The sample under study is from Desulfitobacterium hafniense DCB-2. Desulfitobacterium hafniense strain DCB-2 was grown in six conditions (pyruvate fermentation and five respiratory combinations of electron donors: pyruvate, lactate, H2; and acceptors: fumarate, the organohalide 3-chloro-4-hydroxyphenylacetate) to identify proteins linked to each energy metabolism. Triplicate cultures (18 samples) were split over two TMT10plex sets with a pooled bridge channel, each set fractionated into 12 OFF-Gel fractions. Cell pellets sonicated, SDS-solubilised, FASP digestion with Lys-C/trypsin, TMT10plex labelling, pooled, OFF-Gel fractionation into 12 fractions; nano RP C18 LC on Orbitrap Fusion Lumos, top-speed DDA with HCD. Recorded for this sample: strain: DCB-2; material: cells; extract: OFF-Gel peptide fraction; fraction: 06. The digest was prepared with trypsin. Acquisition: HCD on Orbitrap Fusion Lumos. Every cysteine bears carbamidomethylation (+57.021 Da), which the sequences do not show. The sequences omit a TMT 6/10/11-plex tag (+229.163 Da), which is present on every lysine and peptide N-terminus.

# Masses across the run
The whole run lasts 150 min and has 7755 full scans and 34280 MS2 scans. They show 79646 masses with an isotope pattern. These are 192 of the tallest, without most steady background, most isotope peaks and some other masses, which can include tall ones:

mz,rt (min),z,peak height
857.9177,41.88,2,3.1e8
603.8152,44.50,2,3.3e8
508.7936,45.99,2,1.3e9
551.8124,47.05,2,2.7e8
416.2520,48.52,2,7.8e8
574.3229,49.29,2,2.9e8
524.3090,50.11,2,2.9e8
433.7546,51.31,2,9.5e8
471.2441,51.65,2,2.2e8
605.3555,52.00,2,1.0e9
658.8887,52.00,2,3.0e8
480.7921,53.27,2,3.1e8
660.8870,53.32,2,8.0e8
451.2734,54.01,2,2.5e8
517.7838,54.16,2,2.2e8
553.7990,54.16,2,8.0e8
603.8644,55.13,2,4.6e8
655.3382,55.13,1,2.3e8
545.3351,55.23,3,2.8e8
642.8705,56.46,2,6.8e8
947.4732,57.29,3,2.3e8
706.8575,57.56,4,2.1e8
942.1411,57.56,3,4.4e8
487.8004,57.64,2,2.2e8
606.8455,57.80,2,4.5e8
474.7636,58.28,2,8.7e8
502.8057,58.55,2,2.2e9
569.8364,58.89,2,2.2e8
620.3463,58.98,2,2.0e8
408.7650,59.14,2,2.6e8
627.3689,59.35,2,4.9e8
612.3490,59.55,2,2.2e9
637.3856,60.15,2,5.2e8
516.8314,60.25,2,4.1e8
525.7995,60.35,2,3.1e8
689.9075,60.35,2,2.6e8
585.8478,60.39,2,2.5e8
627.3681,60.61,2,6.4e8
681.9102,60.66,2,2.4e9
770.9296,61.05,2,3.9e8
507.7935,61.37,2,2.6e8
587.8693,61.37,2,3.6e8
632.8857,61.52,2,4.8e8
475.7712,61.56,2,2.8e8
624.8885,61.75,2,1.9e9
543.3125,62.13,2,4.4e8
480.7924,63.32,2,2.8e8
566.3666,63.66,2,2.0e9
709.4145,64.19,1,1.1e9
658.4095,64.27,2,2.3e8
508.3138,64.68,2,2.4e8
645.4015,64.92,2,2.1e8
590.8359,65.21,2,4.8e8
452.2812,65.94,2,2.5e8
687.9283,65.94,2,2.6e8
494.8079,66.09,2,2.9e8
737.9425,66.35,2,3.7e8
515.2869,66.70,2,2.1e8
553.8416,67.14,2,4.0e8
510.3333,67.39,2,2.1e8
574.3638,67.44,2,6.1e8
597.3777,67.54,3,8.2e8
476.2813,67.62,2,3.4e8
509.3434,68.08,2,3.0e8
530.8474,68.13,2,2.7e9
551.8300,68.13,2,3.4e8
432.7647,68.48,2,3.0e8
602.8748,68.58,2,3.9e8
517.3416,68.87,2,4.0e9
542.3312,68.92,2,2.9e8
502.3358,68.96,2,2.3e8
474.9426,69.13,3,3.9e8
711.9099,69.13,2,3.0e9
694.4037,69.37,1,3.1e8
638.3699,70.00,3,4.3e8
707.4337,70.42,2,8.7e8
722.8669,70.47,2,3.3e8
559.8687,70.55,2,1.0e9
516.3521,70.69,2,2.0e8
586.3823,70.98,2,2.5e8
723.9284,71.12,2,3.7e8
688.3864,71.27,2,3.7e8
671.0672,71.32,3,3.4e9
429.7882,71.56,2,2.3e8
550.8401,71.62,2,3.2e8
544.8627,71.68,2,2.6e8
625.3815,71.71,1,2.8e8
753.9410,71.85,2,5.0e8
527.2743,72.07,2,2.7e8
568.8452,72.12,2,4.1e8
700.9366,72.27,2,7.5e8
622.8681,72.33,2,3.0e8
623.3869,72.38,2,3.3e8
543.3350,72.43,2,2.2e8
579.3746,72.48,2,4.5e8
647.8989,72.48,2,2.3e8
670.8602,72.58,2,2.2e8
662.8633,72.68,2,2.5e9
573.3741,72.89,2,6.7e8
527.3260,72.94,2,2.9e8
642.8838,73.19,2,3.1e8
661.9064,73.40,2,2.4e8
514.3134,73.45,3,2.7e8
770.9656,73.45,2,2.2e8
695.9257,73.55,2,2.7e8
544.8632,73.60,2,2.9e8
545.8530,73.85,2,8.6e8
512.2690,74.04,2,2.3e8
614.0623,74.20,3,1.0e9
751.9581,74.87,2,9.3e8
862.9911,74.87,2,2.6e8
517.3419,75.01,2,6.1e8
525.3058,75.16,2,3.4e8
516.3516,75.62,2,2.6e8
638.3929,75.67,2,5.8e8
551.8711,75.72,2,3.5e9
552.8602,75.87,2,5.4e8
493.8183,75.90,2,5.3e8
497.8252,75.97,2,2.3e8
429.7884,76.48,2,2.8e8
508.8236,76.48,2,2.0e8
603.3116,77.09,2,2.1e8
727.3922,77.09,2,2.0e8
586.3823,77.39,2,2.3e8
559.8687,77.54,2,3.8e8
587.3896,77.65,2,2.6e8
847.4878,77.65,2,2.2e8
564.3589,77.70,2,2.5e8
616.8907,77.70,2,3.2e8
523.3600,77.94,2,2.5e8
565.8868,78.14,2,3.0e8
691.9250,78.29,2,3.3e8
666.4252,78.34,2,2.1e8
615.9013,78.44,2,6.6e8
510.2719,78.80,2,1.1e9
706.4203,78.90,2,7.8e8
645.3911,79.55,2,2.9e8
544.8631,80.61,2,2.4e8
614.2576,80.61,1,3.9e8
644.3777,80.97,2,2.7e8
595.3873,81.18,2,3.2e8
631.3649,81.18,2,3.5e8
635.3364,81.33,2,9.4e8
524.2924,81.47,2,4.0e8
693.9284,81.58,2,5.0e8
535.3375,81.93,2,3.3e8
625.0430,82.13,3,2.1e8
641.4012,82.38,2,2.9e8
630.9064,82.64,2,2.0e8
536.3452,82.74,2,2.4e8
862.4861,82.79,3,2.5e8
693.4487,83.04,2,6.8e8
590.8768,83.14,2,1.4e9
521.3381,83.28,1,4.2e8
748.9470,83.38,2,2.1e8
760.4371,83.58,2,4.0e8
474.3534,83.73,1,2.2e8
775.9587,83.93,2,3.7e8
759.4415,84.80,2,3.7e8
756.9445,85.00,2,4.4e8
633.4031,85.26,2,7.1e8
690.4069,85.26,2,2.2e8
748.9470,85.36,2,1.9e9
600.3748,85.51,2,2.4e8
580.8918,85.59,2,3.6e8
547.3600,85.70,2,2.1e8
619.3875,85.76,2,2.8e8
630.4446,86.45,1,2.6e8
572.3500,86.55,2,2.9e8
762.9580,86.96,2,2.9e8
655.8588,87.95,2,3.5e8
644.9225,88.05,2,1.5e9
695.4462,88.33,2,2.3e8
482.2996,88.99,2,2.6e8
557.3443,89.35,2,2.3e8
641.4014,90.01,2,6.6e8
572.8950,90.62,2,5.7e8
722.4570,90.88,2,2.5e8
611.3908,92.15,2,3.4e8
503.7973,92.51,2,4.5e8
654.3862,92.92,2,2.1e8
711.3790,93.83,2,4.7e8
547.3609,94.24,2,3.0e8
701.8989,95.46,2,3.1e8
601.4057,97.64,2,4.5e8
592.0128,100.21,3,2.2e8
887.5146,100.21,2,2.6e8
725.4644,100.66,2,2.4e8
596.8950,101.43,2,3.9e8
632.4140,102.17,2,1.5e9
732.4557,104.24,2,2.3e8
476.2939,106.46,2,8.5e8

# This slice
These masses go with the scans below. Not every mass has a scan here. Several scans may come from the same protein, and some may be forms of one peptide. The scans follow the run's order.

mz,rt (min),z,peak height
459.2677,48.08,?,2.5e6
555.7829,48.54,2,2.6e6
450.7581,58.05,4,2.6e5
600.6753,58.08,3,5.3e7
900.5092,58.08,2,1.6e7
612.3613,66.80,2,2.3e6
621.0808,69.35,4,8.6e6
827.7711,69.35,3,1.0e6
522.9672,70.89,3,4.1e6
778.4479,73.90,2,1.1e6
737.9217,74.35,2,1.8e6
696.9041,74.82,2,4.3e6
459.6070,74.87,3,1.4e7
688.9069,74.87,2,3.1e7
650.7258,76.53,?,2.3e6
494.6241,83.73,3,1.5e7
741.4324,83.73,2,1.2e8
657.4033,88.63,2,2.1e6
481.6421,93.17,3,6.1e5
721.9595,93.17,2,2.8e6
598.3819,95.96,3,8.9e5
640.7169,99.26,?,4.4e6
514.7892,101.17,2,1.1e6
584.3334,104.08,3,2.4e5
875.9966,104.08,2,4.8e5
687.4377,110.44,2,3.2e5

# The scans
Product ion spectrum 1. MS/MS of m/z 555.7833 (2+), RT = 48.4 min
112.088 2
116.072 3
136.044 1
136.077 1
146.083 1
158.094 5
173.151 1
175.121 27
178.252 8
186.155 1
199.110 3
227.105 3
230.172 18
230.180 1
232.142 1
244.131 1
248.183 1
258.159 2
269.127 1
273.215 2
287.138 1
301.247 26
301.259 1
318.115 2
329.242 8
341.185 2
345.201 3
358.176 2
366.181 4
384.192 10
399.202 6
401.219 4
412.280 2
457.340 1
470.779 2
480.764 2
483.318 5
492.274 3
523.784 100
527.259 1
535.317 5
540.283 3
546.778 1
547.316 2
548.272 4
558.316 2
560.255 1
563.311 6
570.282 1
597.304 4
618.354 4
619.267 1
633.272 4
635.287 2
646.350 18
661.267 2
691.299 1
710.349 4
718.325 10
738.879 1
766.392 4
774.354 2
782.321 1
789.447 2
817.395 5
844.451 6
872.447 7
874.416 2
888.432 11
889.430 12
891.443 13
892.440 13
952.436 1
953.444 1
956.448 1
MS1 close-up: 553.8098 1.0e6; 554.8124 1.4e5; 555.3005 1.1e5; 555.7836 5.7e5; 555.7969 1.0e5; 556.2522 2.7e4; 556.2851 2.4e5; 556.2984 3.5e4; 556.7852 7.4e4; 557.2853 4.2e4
Sequences that fit: {"VM[+31.9898]AM[+15.9949]PER": "90%"}
Peak identities: {"Imm-R-NH3": 112.088, "y1-NH3+": 158.094, "y1+": 175.121, "tag ion": 230.172, "y2-NH3+": 287.138, "a1+": 301.247, "b1+": 329.242, "y3-NH3+": 384.192, "y3+": 401.219, "b2+": 492.274, "precursor-CH4SO++": 523.784, "a3+": 535.317, "precursor-H2O++": 546.778, "b3+": 563.311, "b4-CH4SO+": 646.350, "b4+": 710.349, "y6-CH4SO+": 718.325, "y6+": 782.321, "b6-CH4SO+": 872.447}

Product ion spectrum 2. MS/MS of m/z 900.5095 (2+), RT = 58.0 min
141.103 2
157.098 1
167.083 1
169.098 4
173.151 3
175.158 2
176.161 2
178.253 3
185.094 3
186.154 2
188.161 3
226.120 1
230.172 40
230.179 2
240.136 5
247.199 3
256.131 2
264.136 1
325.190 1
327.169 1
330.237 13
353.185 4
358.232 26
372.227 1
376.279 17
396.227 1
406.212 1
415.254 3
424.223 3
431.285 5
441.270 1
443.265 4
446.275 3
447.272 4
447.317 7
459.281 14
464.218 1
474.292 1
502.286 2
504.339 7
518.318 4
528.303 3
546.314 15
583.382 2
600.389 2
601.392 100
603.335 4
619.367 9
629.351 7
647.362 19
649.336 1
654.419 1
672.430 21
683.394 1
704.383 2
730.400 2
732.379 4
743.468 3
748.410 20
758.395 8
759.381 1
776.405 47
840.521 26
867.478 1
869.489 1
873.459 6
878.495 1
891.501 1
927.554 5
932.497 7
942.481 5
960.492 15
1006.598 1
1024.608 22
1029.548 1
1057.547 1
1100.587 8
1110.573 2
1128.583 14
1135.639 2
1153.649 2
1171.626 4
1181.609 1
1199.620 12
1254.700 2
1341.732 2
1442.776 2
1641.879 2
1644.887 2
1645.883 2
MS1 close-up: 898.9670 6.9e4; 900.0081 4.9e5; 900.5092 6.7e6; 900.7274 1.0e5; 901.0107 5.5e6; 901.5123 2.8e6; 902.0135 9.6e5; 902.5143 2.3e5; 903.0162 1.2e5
Sequences that fit: {"QTSTEPSPAAPGAK": "99%"}
Peak identities: {"internal PA-CO": 141.103, "internal PS-CO": 157.098, "internal PS-H2O": 167.083, "internal PA": 169.098, "internal PS": 185.094, "internal APG": 226.120, "tag ion": 230.172, "internal PAA": 240.136, "internal SPA": 256.131, "internal SPAA": 327.169, "a1+": 330.237, "internal PSPA": 353.185, "b1+": 358.232, "y1+": 376.279, "internal PSPAA": 424.223, "a2+": 431.285, "b2-H2O+": 441.270, "y2+": 447.317, "b2+": 459.281, "y3+": 504.339, "a3+": 518.318, "b3-H2O+": 528.303, "b3+": 546.314, "y4-H2O+": 583.382, "y4+": 601.392, "a4+": 619.367, "b4-H2O+": 629.351, "b4+": 647.362, "y5+": 672.430, "y6+": 743.468, "a5+": 748.410, "b5-H2O+": 758.395, "b5-NH3+": 759.381, "b5+": 776.405, "y7+": 840.521, "b6+": 873.459, "precursor-H2O++": 891.501, "y8+": 927.554, "a7+": 932.497, "b7-H2O+": 942.481, "b7+": 960.492, "y9-H2O+": 1006.598, "y9+": 1024.608, "a8+": 1029.548, "b8+": 1057.547, "a9+": 1100.587, "b9-H2O+": 1110.573, "b9+": 1128.583, "y10-H2O+": 1135.639, "y10+": 1153.649, "a10+": 1171.626, "b10-H2O+": 1181.609, "b10+": 1199.620, "y11+": 1254.700, "y12+": 1341.732, "y13+": 1442.776}

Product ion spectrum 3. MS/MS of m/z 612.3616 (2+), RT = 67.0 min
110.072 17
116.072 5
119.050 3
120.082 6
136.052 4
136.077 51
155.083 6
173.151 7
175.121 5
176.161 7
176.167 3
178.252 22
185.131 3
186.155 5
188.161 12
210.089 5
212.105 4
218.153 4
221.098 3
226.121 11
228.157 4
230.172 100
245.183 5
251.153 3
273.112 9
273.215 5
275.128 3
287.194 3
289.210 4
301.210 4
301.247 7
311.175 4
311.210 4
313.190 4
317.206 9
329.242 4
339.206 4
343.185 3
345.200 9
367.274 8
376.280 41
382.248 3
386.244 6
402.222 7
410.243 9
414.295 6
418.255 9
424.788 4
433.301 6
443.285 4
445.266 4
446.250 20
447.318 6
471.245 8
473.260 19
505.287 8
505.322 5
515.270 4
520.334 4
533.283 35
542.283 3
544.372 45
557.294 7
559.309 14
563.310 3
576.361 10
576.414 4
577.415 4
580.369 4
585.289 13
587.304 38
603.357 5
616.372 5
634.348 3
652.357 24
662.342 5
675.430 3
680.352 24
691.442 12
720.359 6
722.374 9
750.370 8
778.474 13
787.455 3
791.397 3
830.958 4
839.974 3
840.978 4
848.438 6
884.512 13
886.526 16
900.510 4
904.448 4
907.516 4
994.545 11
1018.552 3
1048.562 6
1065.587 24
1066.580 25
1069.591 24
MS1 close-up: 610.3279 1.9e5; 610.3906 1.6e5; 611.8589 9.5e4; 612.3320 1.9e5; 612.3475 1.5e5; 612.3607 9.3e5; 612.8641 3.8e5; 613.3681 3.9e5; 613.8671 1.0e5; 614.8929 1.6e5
Sequences that fit: {"SESFPAK": "99%"}
Peak identities: {"Imm-F": 120.082, "tag ion": 230.172, "a1+": 289.210, "b1+": 317.206, "y1+": 376.280, "a2+": 418.255, "b2+": 446.250, "y2+": 447.318, "a3+": 505.287, "b3-H2O+": 515.270, "b3+": 533.283, "y3+": 544.372, "precursor-H2O++": 603.357, "a4+": 652.357, "b4-H2O+": 662.342, "b4+": 680.352, "y4+": 691.442, "y5+": 778.474, "b6+": 848.438, "y6+": 907.516}

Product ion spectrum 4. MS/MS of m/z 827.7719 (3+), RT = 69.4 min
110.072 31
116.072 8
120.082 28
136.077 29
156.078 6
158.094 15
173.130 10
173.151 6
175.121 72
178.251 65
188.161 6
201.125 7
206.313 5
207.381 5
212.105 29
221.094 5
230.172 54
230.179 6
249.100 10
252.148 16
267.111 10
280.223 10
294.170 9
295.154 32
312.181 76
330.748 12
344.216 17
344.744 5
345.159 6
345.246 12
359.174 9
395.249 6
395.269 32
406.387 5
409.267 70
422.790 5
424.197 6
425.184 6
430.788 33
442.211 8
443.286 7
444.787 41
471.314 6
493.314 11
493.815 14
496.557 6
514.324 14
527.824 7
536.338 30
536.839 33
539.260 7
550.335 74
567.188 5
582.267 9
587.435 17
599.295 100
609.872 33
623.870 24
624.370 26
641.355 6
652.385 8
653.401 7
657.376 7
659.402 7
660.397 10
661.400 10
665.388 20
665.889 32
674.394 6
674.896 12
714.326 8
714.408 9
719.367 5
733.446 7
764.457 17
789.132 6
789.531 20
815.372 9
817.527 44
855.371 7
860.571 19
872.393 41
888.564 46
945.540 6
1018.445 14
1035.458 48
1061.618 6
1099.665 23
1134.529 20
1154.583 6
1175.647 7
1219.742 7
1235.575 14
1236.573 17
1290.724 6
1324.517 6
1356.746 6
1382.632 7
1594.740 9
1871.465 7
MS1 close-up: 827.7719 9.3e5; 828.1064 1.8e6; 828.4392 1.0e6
Sequences that fit: {"KTEAPNFTVYGTDGTEHR": "99%"}
Peak identities: {"Imm-H": 110.072, "Imm-F": 120.082, "Imm-Y": 136.077, "y1-NH3+": 158.094, "internal TV-CO": 173.130, "y1+": 175.121, "internal TV": 201.125, "internal PN": 212.105, "internal YG": 221.094, "tag ion": 230.172, "internal EH-H2O": 249.100, "internal EH": 267.111, "y2-H2O+": 294.170, "y2-NH3+": 295.154, "y2+": 312.181, "b2++": 344.744, "internal PNF": 359.174, "b3++": 409.267, "y3-NH3+": 424.197, "internal GTEH": 425.184, "b4++": 444.787, "b5++": 493.314, "b6++": 550.335, "y5-NH3+": 582.267, "b1+": 587.435, "y5+": 599.295, "b7++": 623.870, "b7++ isotope": 624.370, "b8-H2O++": 665.388, "b8-H2O++ isotope": 665.889, "b8++": 674.394, "y6+": 714.326, "a3+": 789.531, "y7+": 815.372, "b3+": 817.527, "y8-NH3+": 855.371, "a4+": 860.571, "y8+": 872.393, "b4+": 888.564, "y9+": 1035.458, "b6+": 1099.665, "y10+": 1134.529, "y11+": 1235.575, "y11+ isotope": 1236.573}

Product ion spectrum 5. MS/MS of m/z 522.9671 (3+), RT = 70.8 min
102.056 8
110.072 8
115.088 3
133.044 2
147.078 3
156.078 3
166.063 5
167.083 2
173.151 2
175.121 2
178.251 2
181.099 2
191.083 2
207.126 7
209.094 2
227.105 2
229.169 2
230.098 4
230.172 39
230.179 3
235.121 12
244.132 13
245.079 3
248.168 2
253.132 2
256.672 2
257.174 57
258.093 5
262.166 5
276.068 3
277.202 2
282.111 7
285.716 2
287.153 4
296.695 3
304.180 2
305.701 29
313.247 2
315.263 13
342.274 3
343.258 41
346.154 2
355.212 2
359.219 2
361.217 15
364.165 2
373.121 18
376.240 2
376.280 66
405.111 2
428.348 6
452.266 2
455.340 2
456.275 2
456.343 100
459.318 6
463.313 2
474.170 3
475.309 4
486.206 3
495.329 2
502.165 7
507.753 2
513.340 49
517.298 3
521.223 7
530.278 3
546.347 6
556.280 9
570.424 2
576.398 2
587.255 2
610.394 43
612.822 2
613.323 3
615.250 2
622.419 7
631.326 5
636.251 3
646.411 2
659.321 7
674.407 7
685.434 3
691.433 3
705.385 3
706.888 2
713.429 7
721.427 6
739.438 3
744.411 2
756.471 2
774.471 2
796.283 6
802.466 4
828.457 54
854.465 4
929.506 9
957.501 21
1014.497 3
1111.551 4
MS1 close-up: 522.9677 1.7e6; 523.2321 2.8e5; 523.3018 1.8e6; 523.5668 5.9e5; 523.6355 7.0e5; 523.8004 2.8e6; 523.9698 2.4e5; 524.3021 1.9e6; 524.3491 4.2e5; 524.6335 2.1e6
Sequences that fit: {"ILPCDEPHK": "99%"}
Peak identities: {"Imm-E": 102.056, "Imm-H": 110.072, "Imm-C(cam)": 133.044, "internal PH-CO": 207.126, "internal EP-H2O": 209.094, "internal EP": 227.105, "internal PC-CO": 230.098, "tag ion": 230.172, "internal PH": 235.121, "internal DE": 245.079, "y2++": 257.174, "internal PC": 258.093, "internal CD": 276.068, "y3++": 305.701, "a1+": 315.263, "b1+": 343.258, "internal EPH-H2O": 346.154, "y4-H2O++": 361.217, "internal EPH": 364.165, "internal PCD": 373.121, "y1+": 376.280, "internal CDE": 405.111, "a2+": 428.348, "b2+": 456.343, "internal LPCD": 486.206, "y2-H2O+": 495.329, "internal PCDE": 502.165, "y6++": 507.753, "y2+": 513.340, "y7++": 556.280, "y3+": 610.394, "y8++": 612.822, "a4+": 685.434, "b4+": 713.429, "y4-H2O+": 721.427, "y4+": 739.438, "b5+": 828.457, "y5+": 854.465, "a6+": 929.506, "b6+": 957.501, "y6+": 1014.497, "y7+": 1111.551}

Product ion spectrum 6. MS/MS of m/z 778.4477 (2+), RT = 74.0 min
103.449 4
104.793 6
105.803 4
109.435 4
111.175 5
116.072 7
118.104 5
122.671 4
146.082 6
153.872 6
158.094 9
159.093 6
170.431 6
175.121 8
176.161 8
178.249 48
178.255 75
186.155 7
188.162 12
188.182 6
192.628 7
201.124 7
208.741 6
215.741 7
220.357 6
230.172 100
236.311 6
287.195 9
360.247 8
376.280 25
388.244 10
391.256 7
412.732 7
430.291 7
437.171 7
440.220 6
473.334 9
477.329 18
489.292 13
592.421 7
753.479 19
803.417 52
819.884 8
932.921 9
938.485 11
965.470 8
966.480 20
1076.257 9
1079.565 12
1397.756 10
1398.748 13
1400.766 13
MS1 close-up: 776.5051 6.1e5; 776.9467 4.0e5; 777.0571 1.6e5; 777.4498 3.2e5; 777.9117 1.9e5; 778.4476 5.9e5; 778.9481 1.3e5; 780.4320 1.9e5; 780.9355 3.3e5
Sequences that fit: {"GTTAQDYLTK": "99%"}
Peak identities: {"tag ion": 230.172, "b1+": 287.195, "a2+": 360.247, "y1+": 376.280, "b2+": 388.244, "y2+": 477.329, "b3+": 489.292, "y4+": 753.479, "b6+": 803.417, "a7+": 938.485, "b7+": 966.480, "b8+": 1079.565}

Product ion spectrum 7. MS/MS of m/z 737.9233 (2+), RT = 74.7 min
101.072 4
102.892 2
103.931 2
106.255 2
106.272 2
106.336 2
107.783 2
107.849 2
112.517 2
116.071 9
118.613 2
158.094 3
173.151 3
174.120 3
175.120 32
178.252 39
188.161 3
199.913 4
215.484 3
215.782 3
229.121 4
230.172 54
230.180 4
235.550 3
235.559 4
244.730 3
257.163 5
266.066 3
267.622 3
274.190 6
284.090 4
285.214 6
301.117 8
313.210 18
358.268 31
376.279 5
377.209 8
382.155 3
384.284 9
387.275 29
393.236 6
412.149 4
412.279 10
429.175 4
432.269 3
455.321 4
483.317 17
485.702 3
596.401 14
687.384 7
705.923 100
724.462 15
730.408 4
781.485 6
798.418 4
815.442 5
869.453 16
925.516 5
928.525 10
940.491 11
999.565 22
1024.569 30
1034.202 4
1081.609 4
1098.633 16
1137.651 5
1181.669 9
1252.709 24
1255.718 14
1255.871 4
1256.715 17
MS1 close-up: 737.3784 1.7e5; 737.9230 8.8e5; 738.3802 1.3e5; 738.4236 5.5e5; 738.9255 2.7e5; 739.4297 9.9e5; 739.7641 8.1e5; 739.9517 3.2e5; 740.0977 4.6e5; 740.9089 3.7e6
Sequences that fit: {"M[+15.9949]VALQGQDIVR": "99%"}
Peak identities: {"Imm-Q": 101.072, "y1-NH3+": 158.094, "y1+": 175.120, "tag ion": 230.172, "y2-NH3+": 257.163, "y2+": 274.190, "internal GQD": 301.117, "b1+": 377.209, "y3+": 387.275, "b2-CH4SO+": 412.279, "internal QGQD": 429.175, "b3-CH4SO+": 483.317, "b4-CH4SO+": 596.401, "y6+": 687.384, "precursor-CH4SO++": 705.923, "b5-CH4SO+": 724.462, "b6-CH4SO+": 781.485, "y7-NH3+": 798.418, "y7+": 815.442, "y8+": 928.525, "y9+": 999.565, "b8-CH4SO+": 1024.569, "y10-NH3+": 1081.609, "y10+": 1098.633, "b9-CH4SO+": 1137.651}

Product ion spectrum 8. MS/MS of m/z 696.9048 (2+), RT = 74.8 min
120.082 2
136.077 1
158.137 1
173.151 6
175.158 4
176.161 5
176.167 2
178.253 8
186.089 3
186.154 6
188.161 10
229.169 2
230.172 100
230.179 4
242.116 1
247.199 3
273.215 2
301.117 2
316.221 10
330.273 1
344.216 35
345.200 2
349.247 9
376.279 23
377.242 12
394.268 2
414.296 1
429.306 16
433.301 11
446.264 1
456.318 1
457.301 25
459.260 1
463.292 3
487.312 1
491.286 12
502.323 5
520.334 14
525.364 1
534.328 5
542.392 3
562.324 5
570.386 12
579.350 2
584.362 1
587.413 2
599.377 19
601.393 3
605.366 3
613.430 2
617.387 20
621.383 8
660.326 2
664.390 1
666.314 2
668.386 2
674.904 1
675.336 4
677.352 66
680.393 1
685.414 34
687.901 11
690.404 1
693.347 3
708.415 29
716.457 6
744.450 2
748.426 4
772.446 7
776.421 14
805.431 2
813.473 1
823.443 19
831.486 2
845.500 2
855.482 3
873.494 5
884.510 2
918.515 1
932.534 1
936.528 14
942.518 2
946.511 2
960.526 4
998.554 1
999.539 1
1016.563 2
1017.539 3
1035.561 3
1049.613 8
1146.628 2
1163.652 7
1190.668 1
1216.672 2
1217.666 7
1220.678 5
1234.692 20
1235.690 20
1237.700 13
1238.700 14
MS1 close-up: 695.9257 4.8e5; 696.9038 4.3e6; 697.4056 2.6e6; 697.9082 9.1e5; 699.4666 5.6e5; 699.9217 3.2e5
Sequences that fit: {"FNADVP[+15.9949]QK": "60%"}
Peak identities: {"Imm-F": 120.082, "tag ion": 230.172, "internal NAD": 301.117, "a1+": 349.247, "y1+": 376.279, "b1+": 377.242, "a2+": 463.292, "y2-NH3+": 487.312, "b2+": 491.286, "a3+": 534.328, "b3+": 562.324, "y3-H2O+": 599.377, "y3+": 617.387, "b4-NH3+": 660.326, "b4+": 677.352, "precursor-H2O++": 687.901, "y4+": 716.457, "a5+": 748.426, "b5+": 776.421, "y5-H2O+": 813.473, "y5+": 831.486, "y6-H2O+": 884.510, "y7-H2O+": 998.554, "y7-NH3+": 999.539, "y7+": 1016.563}

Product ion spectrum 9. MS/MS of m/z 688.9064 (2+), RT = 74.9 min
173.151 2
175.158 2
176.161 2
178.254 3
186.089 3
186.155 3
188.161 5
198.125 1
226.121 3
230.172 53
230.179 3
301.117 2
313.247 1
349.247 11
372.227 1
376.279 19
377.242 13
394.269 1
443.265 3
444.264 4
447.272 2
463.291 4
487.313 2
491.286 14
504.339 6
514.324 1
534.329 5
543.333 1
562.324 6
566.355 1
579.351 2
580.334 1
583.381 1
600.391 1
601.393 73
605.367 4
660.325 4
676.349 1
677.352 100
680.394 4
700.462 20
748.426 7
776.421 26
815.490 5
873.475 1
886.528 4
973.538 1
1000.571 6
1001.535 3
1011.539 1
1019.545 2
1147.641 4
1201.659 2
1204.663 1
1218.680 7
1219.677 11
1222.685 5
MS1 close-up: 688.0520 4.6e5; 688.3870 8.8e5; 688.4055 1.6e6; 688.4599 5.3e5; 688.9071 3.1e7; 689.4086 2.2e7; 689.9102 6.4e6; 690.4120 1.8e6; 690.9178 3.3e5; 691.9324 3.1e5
Sequences that fit: {"FNADVPQK": "99%"}
Peak identities: {"internal NA": 186.089, "internal PQ-CO": 198.125, "internal PQ": 226.121, "tag ion": 230.172, "internal NAD": 301.117, "a1+": 349.247, "y1+": 376.279, "b1+": 377.242, "a2+": 463.291, "y2-NH3+": 487.313, "b2+": 491.286, "y2+": 504.339, "a3+": 534.329, "b3+": 562.324, "y3-H2O+": 583.381, "y3+": 601.393, "b4-NH3+": 660.325, "b4+": 677.352, "precursor-NH3++": 680.394, "y4+": 700.462, "a5+": 748.426, "b5+": 776.421, "y5+": 815.490, "b6+": 873.475, "y6+": 886.528, "a7+": 973.538, "y7+": 1000.571, "b7+": 1001.535}

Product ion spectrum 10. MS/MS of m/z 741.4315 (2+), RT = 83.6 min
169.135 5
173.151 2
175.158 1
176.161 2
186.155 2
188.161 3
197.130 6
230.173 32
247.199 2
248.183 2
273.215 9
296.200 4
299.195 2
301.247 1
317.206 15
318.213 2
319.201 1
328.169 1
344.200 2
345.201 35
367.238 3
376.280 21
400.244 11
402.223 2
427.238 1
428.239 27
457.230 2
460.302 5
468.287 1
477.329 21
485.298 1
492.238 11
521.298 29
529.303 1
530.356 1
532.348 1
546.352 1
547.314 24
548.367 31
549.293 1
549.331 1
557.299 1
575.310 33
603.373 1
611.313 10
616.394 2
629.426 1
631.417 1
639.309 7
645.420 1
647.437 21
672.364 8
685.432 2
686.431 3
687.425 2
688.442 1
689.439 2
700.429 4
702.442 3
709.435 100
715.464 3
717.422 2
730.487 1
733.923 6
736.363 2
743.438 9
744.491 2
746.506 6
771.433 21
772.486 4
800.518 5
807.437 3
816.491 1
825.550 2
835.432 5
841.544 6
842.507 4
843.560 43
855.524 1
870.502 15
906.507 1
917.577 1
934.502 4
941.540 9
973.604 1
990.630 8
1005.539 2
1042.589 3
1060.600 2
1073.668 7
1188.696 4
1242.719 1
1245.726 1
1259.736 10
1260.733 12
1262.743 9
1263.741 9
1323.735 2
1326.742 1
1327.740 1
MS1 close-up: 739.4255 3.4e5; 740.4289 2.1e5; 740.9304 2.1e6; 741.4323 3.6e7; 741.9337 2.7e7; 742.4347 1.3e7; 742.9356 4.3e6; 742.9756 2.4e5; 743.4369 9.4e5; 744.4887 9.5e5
Sequences that fit: {"DM[+15.9949]FPVVATK": "99%"}
Peak identities: {"tag ion": 230.173, "internal PVV": 296.200, "a1+": 317.206, "internal FPV": 344.200, "b1+": 345.201, "internal PVVA": 367.238, "y1+": 376.280, "b2-CH4SO+": 428.239, "y2-NH3+": 460.302, "internal PVVAT": 468.287, "y2+": 477.329, "b2+": 492.238, "y3-H2O+": 530.356, "y3+": 548.367, "b3-CH4SO+": 575.310, "a3+": 611.313, "y4-H2O+": 629.426, "b3+": 639.309, "y4+": 647.437, "b4-CH4SO+": 672.364, "precursor-CH4SO++": 709.435, "b4+": 736.363, "y5+": 746.506, "b5-CH4SO+": 771.433, "a5+": 807.437, "y6-H2O+": 825.550, "b5+": 835.432, "y6+": 843.560, "b6-CH4SO+": 870.502, "a6+": 906.507, "b6+": 934.502, "b7-CH4SO+": 941.540, "y7-NH3+": 973.604, "y7+": 990.630, "b7+": 1005.539, "b8-CH4SO+": 1042.589, "y8-CH4SO+": 1073.668}

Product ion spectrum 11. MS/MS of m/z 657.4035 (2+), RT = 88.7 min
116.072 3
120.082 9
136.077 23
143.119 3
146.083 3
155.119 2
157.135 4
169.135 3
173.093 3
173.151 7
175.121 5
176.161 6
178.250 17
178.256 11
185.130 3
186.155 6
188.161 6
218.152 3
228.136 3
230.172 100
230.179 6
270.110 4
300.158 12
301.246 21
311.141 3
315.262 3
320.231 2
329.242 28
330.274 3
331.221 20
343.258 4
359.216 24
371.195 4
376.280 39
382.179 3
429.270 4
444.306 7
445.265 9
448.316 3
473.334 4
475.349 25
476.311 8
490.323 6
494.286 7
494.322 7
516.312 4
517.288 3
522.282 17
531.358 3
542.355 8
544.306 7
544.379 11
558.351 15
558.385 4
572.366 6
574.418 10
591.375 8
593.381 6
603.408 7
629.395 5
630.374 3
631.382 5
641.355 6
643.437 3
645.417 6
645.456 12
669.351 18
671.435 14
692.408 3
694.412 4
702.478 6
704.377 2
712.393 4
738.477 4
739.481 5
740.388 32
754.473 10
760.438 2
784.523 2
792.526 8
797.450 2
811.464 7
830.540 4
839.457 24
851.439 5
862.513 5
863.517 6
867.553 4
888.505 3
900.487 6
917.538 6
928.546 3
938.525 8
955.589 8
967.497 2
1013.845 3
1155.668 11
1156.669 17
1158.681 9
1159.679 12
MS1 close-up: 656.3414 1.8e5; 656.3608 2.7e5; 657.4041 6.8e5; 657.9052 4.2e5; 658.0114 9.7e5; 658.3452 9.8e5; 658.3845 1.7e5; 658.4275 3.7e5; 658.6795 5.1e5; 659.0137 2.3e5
Sequences that fit: {"EYFAVVK": "99%"}
Peak identities: {"Imm-F": 120.082, "Imm-Y": 136.077, "tag ion": 230.172, "a1+": 331.221, "b1+": 359.216, "y1+": 376.280, "internal YFA": 382.179, "y2+": 475.349, "a2+": 494.286, "b2+": 522.282, "y3+": 574.418, "a3+": 641.355, "y4+": 645.456, "b3+": 669.351, "a4+": 712.393, "b4+": 740.388, "y5+": 792.526, "a5+": 811.464, "b5+": 839.457, "b6+": 938.525, "y6+": 955.589}

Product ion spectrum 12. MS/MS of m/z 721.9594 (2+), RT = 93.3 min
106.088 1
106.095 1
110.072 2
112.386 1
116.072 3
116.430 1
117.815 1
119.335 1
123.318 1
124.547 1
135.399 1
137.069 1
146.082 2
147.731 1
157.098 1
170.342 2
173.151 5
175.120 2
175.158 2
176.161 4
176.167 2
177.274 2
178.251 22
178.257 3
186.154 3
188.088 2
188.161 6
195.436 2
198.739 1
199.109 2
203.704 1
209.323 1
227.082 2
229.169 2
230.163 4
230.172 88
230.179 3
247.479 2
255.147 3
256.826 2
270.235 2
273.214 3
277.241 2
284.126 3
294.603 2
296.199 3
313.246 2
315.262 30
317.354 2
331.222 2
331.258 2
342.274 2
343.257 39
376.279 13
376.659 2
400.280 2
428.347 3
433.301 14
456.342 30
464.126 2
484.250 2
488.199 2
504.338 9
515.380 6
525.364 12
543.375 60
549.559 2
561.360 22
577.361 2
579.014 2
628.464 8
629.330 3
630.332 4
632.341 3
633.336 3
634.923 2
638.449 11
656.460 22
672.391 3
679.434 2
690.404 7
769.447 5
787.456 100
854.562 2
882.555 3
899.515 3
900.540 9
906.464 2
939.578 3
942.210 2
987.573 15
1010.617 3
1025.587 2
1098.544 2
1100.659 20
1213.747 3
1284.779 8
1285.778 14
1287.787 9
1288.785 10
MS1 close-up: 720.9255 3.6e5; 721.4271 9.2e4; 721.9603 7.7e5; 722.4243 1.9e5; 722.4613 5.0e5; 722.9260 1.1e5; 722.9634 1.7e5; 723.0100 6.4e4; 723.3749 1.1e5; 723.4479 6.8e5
Sequences that fit: {"ILSLPEGAGK": "99%"}
Peak identities: {"tag ion": 230.172, "internal PEG": 284.126, "a1+": 315.262, "b1+": 343.257, "y1+": 376.279, "a2+": 428.347, "y2+": 433.301, "b2+": 456.342, "y3+": 504.338, "a3+": 515.380, "b3-H2O+": 525.364, "b3+": 543.375, "y4+": 561.360, "a4+": 628.464, "b4-H2O+": 638.449, "b4+": 656.460, "y5-H2O+": 672.391, "y5+": 690.404, "y6-H2O+": 769.447, "y6+": 787.456, "a6+": 854.562, "b6+": 882.555, "y7+": 900.540, "b7+": 939.578, "y8+": 987.573, "b8+": 1010.617, "y9+": 1100.659}

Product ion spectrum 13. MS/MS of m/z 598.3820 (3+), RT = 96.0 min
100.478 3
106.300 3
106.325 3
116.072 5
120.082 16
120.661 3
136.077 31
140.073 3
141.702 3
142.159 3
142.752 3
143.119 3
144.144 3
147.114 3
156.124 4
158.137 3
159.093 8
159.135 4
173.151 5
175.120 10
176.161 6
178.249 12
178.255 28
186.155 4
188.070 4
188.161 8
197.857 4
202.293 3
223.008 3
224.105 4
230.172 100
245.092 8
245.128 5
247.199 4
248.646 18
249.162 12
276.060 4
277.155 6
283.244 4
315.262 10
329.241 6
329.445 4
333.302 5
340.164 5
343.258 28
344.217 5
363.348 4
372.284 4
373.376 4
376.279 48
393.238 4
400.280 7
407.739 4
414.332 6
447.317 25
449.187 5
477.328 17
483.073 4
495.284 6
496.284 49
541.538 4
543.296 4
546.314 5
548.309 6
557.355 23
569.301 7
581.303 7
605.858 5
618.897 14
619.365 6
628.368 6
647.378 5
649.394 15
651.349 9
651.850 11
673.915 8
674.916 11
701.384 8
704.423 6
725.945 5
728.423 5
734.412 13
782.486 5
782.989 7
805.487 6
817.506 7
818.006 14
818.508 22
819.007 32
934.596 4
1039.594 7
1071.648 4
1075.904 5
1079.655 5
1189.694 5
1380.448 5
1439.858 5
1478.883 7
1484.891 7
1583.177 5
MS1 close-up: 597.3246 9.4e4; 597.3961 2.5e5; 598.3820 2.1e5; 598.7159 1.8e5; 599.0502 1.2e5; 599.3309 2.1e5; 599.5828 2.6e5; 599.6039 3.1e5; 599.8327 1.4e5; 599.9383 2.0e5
Sequences that fit: {"IVDFIKGDAK": "99%"}
Peak identities: {"Imm-F": 120.082, "tag ion": 230.172, "a1+": 315.262, "b1+": 343.258, "y1+": 376.279, "a2+": 414.332, "y2+": 447.317, "b3+": 557.355, "y7++": 618.897, "y4+": 619.365, "b8++": 673.915, "b4+": 704.423, "y9++": 725.945, "b5+": 817.506}

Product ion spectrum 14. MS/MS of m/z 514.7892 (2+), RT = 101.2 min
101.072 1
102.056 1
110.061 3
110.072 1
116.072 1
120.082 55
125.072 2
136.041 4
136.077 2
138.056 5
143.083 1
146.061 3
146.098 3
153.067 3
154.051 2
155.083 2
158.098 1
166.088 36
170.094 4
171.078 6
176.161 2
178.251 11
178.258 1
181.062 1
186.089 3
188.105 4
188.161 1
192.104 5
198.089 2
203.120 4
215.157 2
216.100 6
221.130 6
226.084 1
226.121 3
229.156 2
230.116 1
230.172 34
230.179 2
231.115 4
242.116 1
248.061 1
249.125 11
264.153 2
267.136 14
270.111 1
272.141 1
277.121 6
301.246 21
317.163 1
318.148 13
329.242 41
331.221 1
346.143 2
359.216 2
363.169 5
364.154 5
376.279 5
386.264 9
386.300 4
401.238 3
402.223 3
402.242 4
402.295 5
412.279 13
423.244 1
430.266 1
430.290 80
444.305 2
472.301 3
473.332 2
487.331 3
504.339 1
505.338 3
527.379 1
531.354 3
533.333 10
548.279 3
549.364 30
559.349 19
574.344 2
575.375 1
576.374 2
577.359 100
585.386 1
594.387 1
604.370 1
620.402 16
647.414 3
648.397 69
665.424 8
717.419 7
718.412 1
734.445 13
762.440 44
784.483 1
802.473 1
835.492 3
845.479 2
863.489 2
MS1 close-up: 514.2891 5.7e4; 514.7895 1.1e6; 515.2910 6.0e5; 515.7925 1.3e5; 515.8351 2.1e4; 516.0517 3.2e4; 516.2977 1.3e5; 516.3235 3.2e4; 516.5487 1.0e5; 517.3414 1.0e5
Sequences that fit: {"VTFANTF": "98%"}
Peak identities: {"Imm-F": 120.082, "y1+": 166.088, "internal AN": 186.089, "internal NT-CO": 188.105, "internal NT-H2O": 198.089, "internal NT": 216.100, "tag ion": 230.172, "y2-H2O+": 249.125, "y2+": 267.136, "a1+": 301.246, "b1+": 329.242, "y3-H2O+": 363.169, "y3-NH3+": 364.154, "a2+": 402.295, "b2-H2O+": 412.279, "b2+": 430.290, "a3+": 549.364, "b3-H2O+": 559.349, "b3+": 577.359, "a4+": 620.402, "b4+": 648.397, "a5+": 734.445, "b5+": 762.440, "a6+": 835.492, "b6-H2O+": 845.479, "b6+": 863.489}

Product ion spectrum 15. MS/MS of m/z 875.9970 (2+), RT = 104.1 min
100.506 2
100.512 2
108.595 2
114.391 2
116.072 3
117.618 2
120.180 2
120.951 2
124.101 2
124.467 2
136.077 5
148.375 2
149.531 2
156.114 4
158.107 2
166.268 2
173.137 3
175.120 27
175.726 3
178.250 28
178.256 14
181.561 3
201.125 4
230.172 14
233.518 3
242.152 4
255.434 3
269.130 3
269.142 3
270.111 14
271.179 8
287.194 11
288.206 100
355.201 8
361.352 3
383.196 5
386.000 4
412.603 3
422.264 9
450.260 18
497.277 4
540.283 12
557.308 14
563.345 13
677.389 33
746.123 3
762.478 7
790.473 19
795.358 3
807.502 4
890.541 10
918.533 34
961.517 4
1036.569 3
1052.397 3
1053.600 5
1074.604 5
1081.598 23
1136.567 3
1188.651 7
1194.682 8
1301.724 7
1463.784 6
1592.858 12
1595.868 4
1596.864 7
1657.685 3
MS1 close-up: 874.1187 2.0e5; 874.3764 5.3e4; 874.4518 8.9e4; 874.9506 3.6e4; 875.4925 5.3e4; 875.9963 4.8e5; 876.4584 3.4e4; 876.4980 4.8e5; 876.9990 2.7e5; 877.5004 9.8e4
Sequences that fit: {"GYLNLQYLPGDIR": "99%"}
Peak identities: {"Imm-Y": 136.077, "y1+": 175.120, "tag ion": 230.172, "internal LQ": 242.152, "internal PGD": 270.111, "y2-NH3+": 271.179, "b1+": 287.194, "y2+": 288.206, "internal LPGD": 383.196, "a2+": 422.264, "b2+": 450.260, "y5-NH3+": 540.283, "y5+": 557.308, "b3+": 563.345, "b4+": 677.389, "a5+": 762.478, "b5+": 790.473, "a6+": 890.541, "b6+": 918.533, "y8+": 961.517, "a7+": 1053.600, "y9+": 1074.604, "b7+": 1081.598, "y10+": 1188.651, "b8+": 1194.682, "y11+": 1301.724, "b11+": 1463.784}

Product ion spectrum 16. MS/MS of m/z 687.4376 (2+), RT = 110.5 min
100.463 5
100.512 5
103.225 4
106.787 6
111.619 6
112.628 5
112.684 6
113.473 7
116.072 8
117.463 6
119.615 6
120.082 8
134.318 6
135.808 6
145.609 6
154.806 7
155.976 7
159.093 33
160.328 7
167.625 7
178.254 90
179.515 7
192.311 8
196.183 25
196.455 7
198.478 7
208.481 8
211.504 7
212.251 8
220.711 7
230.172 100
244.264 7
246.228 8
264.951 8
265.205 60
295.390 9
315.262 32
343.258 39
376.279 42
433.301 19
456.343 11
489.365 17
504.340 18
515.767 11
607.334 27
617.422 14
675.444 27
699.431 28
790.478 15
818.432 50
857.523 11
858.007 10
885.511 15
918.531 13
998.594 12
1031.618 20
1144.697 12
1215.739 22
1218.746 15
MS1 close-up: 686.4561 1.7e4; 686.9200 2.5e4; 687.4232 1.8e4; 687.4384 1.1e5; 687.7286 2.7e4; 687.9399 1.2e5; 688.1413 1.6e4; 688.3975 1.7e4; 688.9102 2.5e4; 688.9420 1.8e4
Sequences that fit: {"ILQDWLK": "99%"}
Peak identities: {"Imm-W": 159.093, "tag ion": 230.172, "a1+": 315.262, "b1+": 343.258, "y1+": 376.279, "b2+": 456.343, "y2+": 489.365, "y3+": 675.444, "b4+": 699.431, "y4+": 790.478, "b5+": 885.511, "y5+": 918.531, "b6+": 998.594, "y6+": 1031.618}

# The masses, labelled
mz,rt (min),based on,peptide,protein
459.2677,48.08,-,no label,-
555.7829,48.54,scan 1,VM[+31.9898]AM[+15.9949]PER,Electron transfer flavoprotein alpha/beta-subunit (B8FX80)
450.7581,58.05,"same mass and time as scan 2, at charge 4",QTSTEPSPAAPGAK,Electron transfer flavoprotein alpha/beta-subunit (B8FX80)
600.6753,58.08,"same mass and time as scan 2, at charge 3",QTSTEPSPAAPGAK,Electron transfer flavoprotein alpha/beta-subunit (B8FX80)
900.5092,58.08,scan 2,QTSTEPSPAAPGAK,Electron transfer flavoprotein alpha/beta-subunit (B8FX80)
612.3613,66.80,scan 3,SESFPAK,Cobalamin synthesis protein P47K (B8FY10)
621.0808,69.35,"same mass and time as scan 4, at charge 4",KTEAPNFTVYGTDGTEHR,Alkyl hydroperoxide reductase/ Thiol specific antioxidant/ Mal allergen (B8FSV3)
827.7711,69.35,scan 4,KTEAPNFTVYGTDGTEHR,Alkyl hydroperoxide reductase/ Thiol specific antioxidant/ Mal allergen (B8FSV3)
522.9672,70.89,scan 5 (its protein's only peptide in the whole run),ILPCDEPHK,Prevent-host-death family protein (B8FS52) (rests on one peptide)
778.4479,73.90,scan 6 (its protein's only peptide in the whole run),GTTAQDYLTK,Extracellular solute-binding protein family 3 (B8FWT5) (rests on one peptide)
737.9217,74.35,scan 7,M[+15.9949]VALQGQDIVR,pfkA
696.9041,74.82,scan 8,FNADVP[+15.9949]QK (uncertain),"Cupin 2 conserved barrel domain protein (B8FVI4), if the peptide is right"
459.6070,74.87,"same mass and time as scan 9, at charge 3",FNADVPQK,Cupin 2 conserved barrel domain protein (B8FVI4)
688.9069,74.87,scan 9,FNADVPQK,Cupin 2 conserved barrel domain protein (B8FVI4)
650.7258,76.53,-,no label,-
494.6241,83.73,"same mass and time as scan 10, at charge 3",DM[+15.9949]FPVVATK,Electron transfer flavoprotein alpha/beta-subunit (B8FX80)
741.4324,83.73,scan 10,DM[+15.9949]FPVVATK,Electron transfer flavoprotein alpha/beta-subunit (B8FX80)
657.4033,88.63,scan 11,EYFAVVK,DUF218 domain-containing protein (B8G1S0)
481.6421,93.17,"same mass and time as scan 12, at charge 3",ILSLPEGAGK,Electron transfer flavoprotein alpha/beta-subunit (B8FX80)
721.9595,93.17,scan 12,ILSLPEGAGK,Electron transfer flavoprotein alpha/beta-subunit (B8FX80)
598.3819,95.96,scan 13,IVDFIKGDAK,Electron transfer flavoprotein alpha/beta-subunit (B8FX80)
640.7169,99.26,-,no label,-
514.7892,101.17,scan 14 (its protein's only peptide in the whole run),VTFANTF,Metalloenzyme domain protein (B8G0M7) (rests on one peptide)
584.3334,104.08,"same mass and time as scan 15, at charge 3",GYLNLQYLPGDIR,Cobalamin synthesis protein P47K (B8FY10)
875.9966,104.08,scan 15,GYLNLQYLPGDIR,Cobalamin synthesis protein P47K (B8FY10)
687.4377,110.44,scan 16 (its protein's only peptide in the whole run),ILQDWLK,Uncharacterized protein (B8G1K1) (rests on one peptide)

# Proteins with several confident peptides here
- Scans 1, 2, 10, 12 and 13: 5 peptides of Electron transfer flavoprotein alpha/beta-subunit (Dhaf_2775, B8FX80). These scans cover residues 52-61, 68-81, 197-205, 257-263 and 287-296 of its 428 residues.
- Scans 3 and 15: 2 peptides of Cobalamin synthesis protein P47K (Dhaf_0046, B8FY10). These scans cover residues 155-161 and 303-315 of its 345 residues.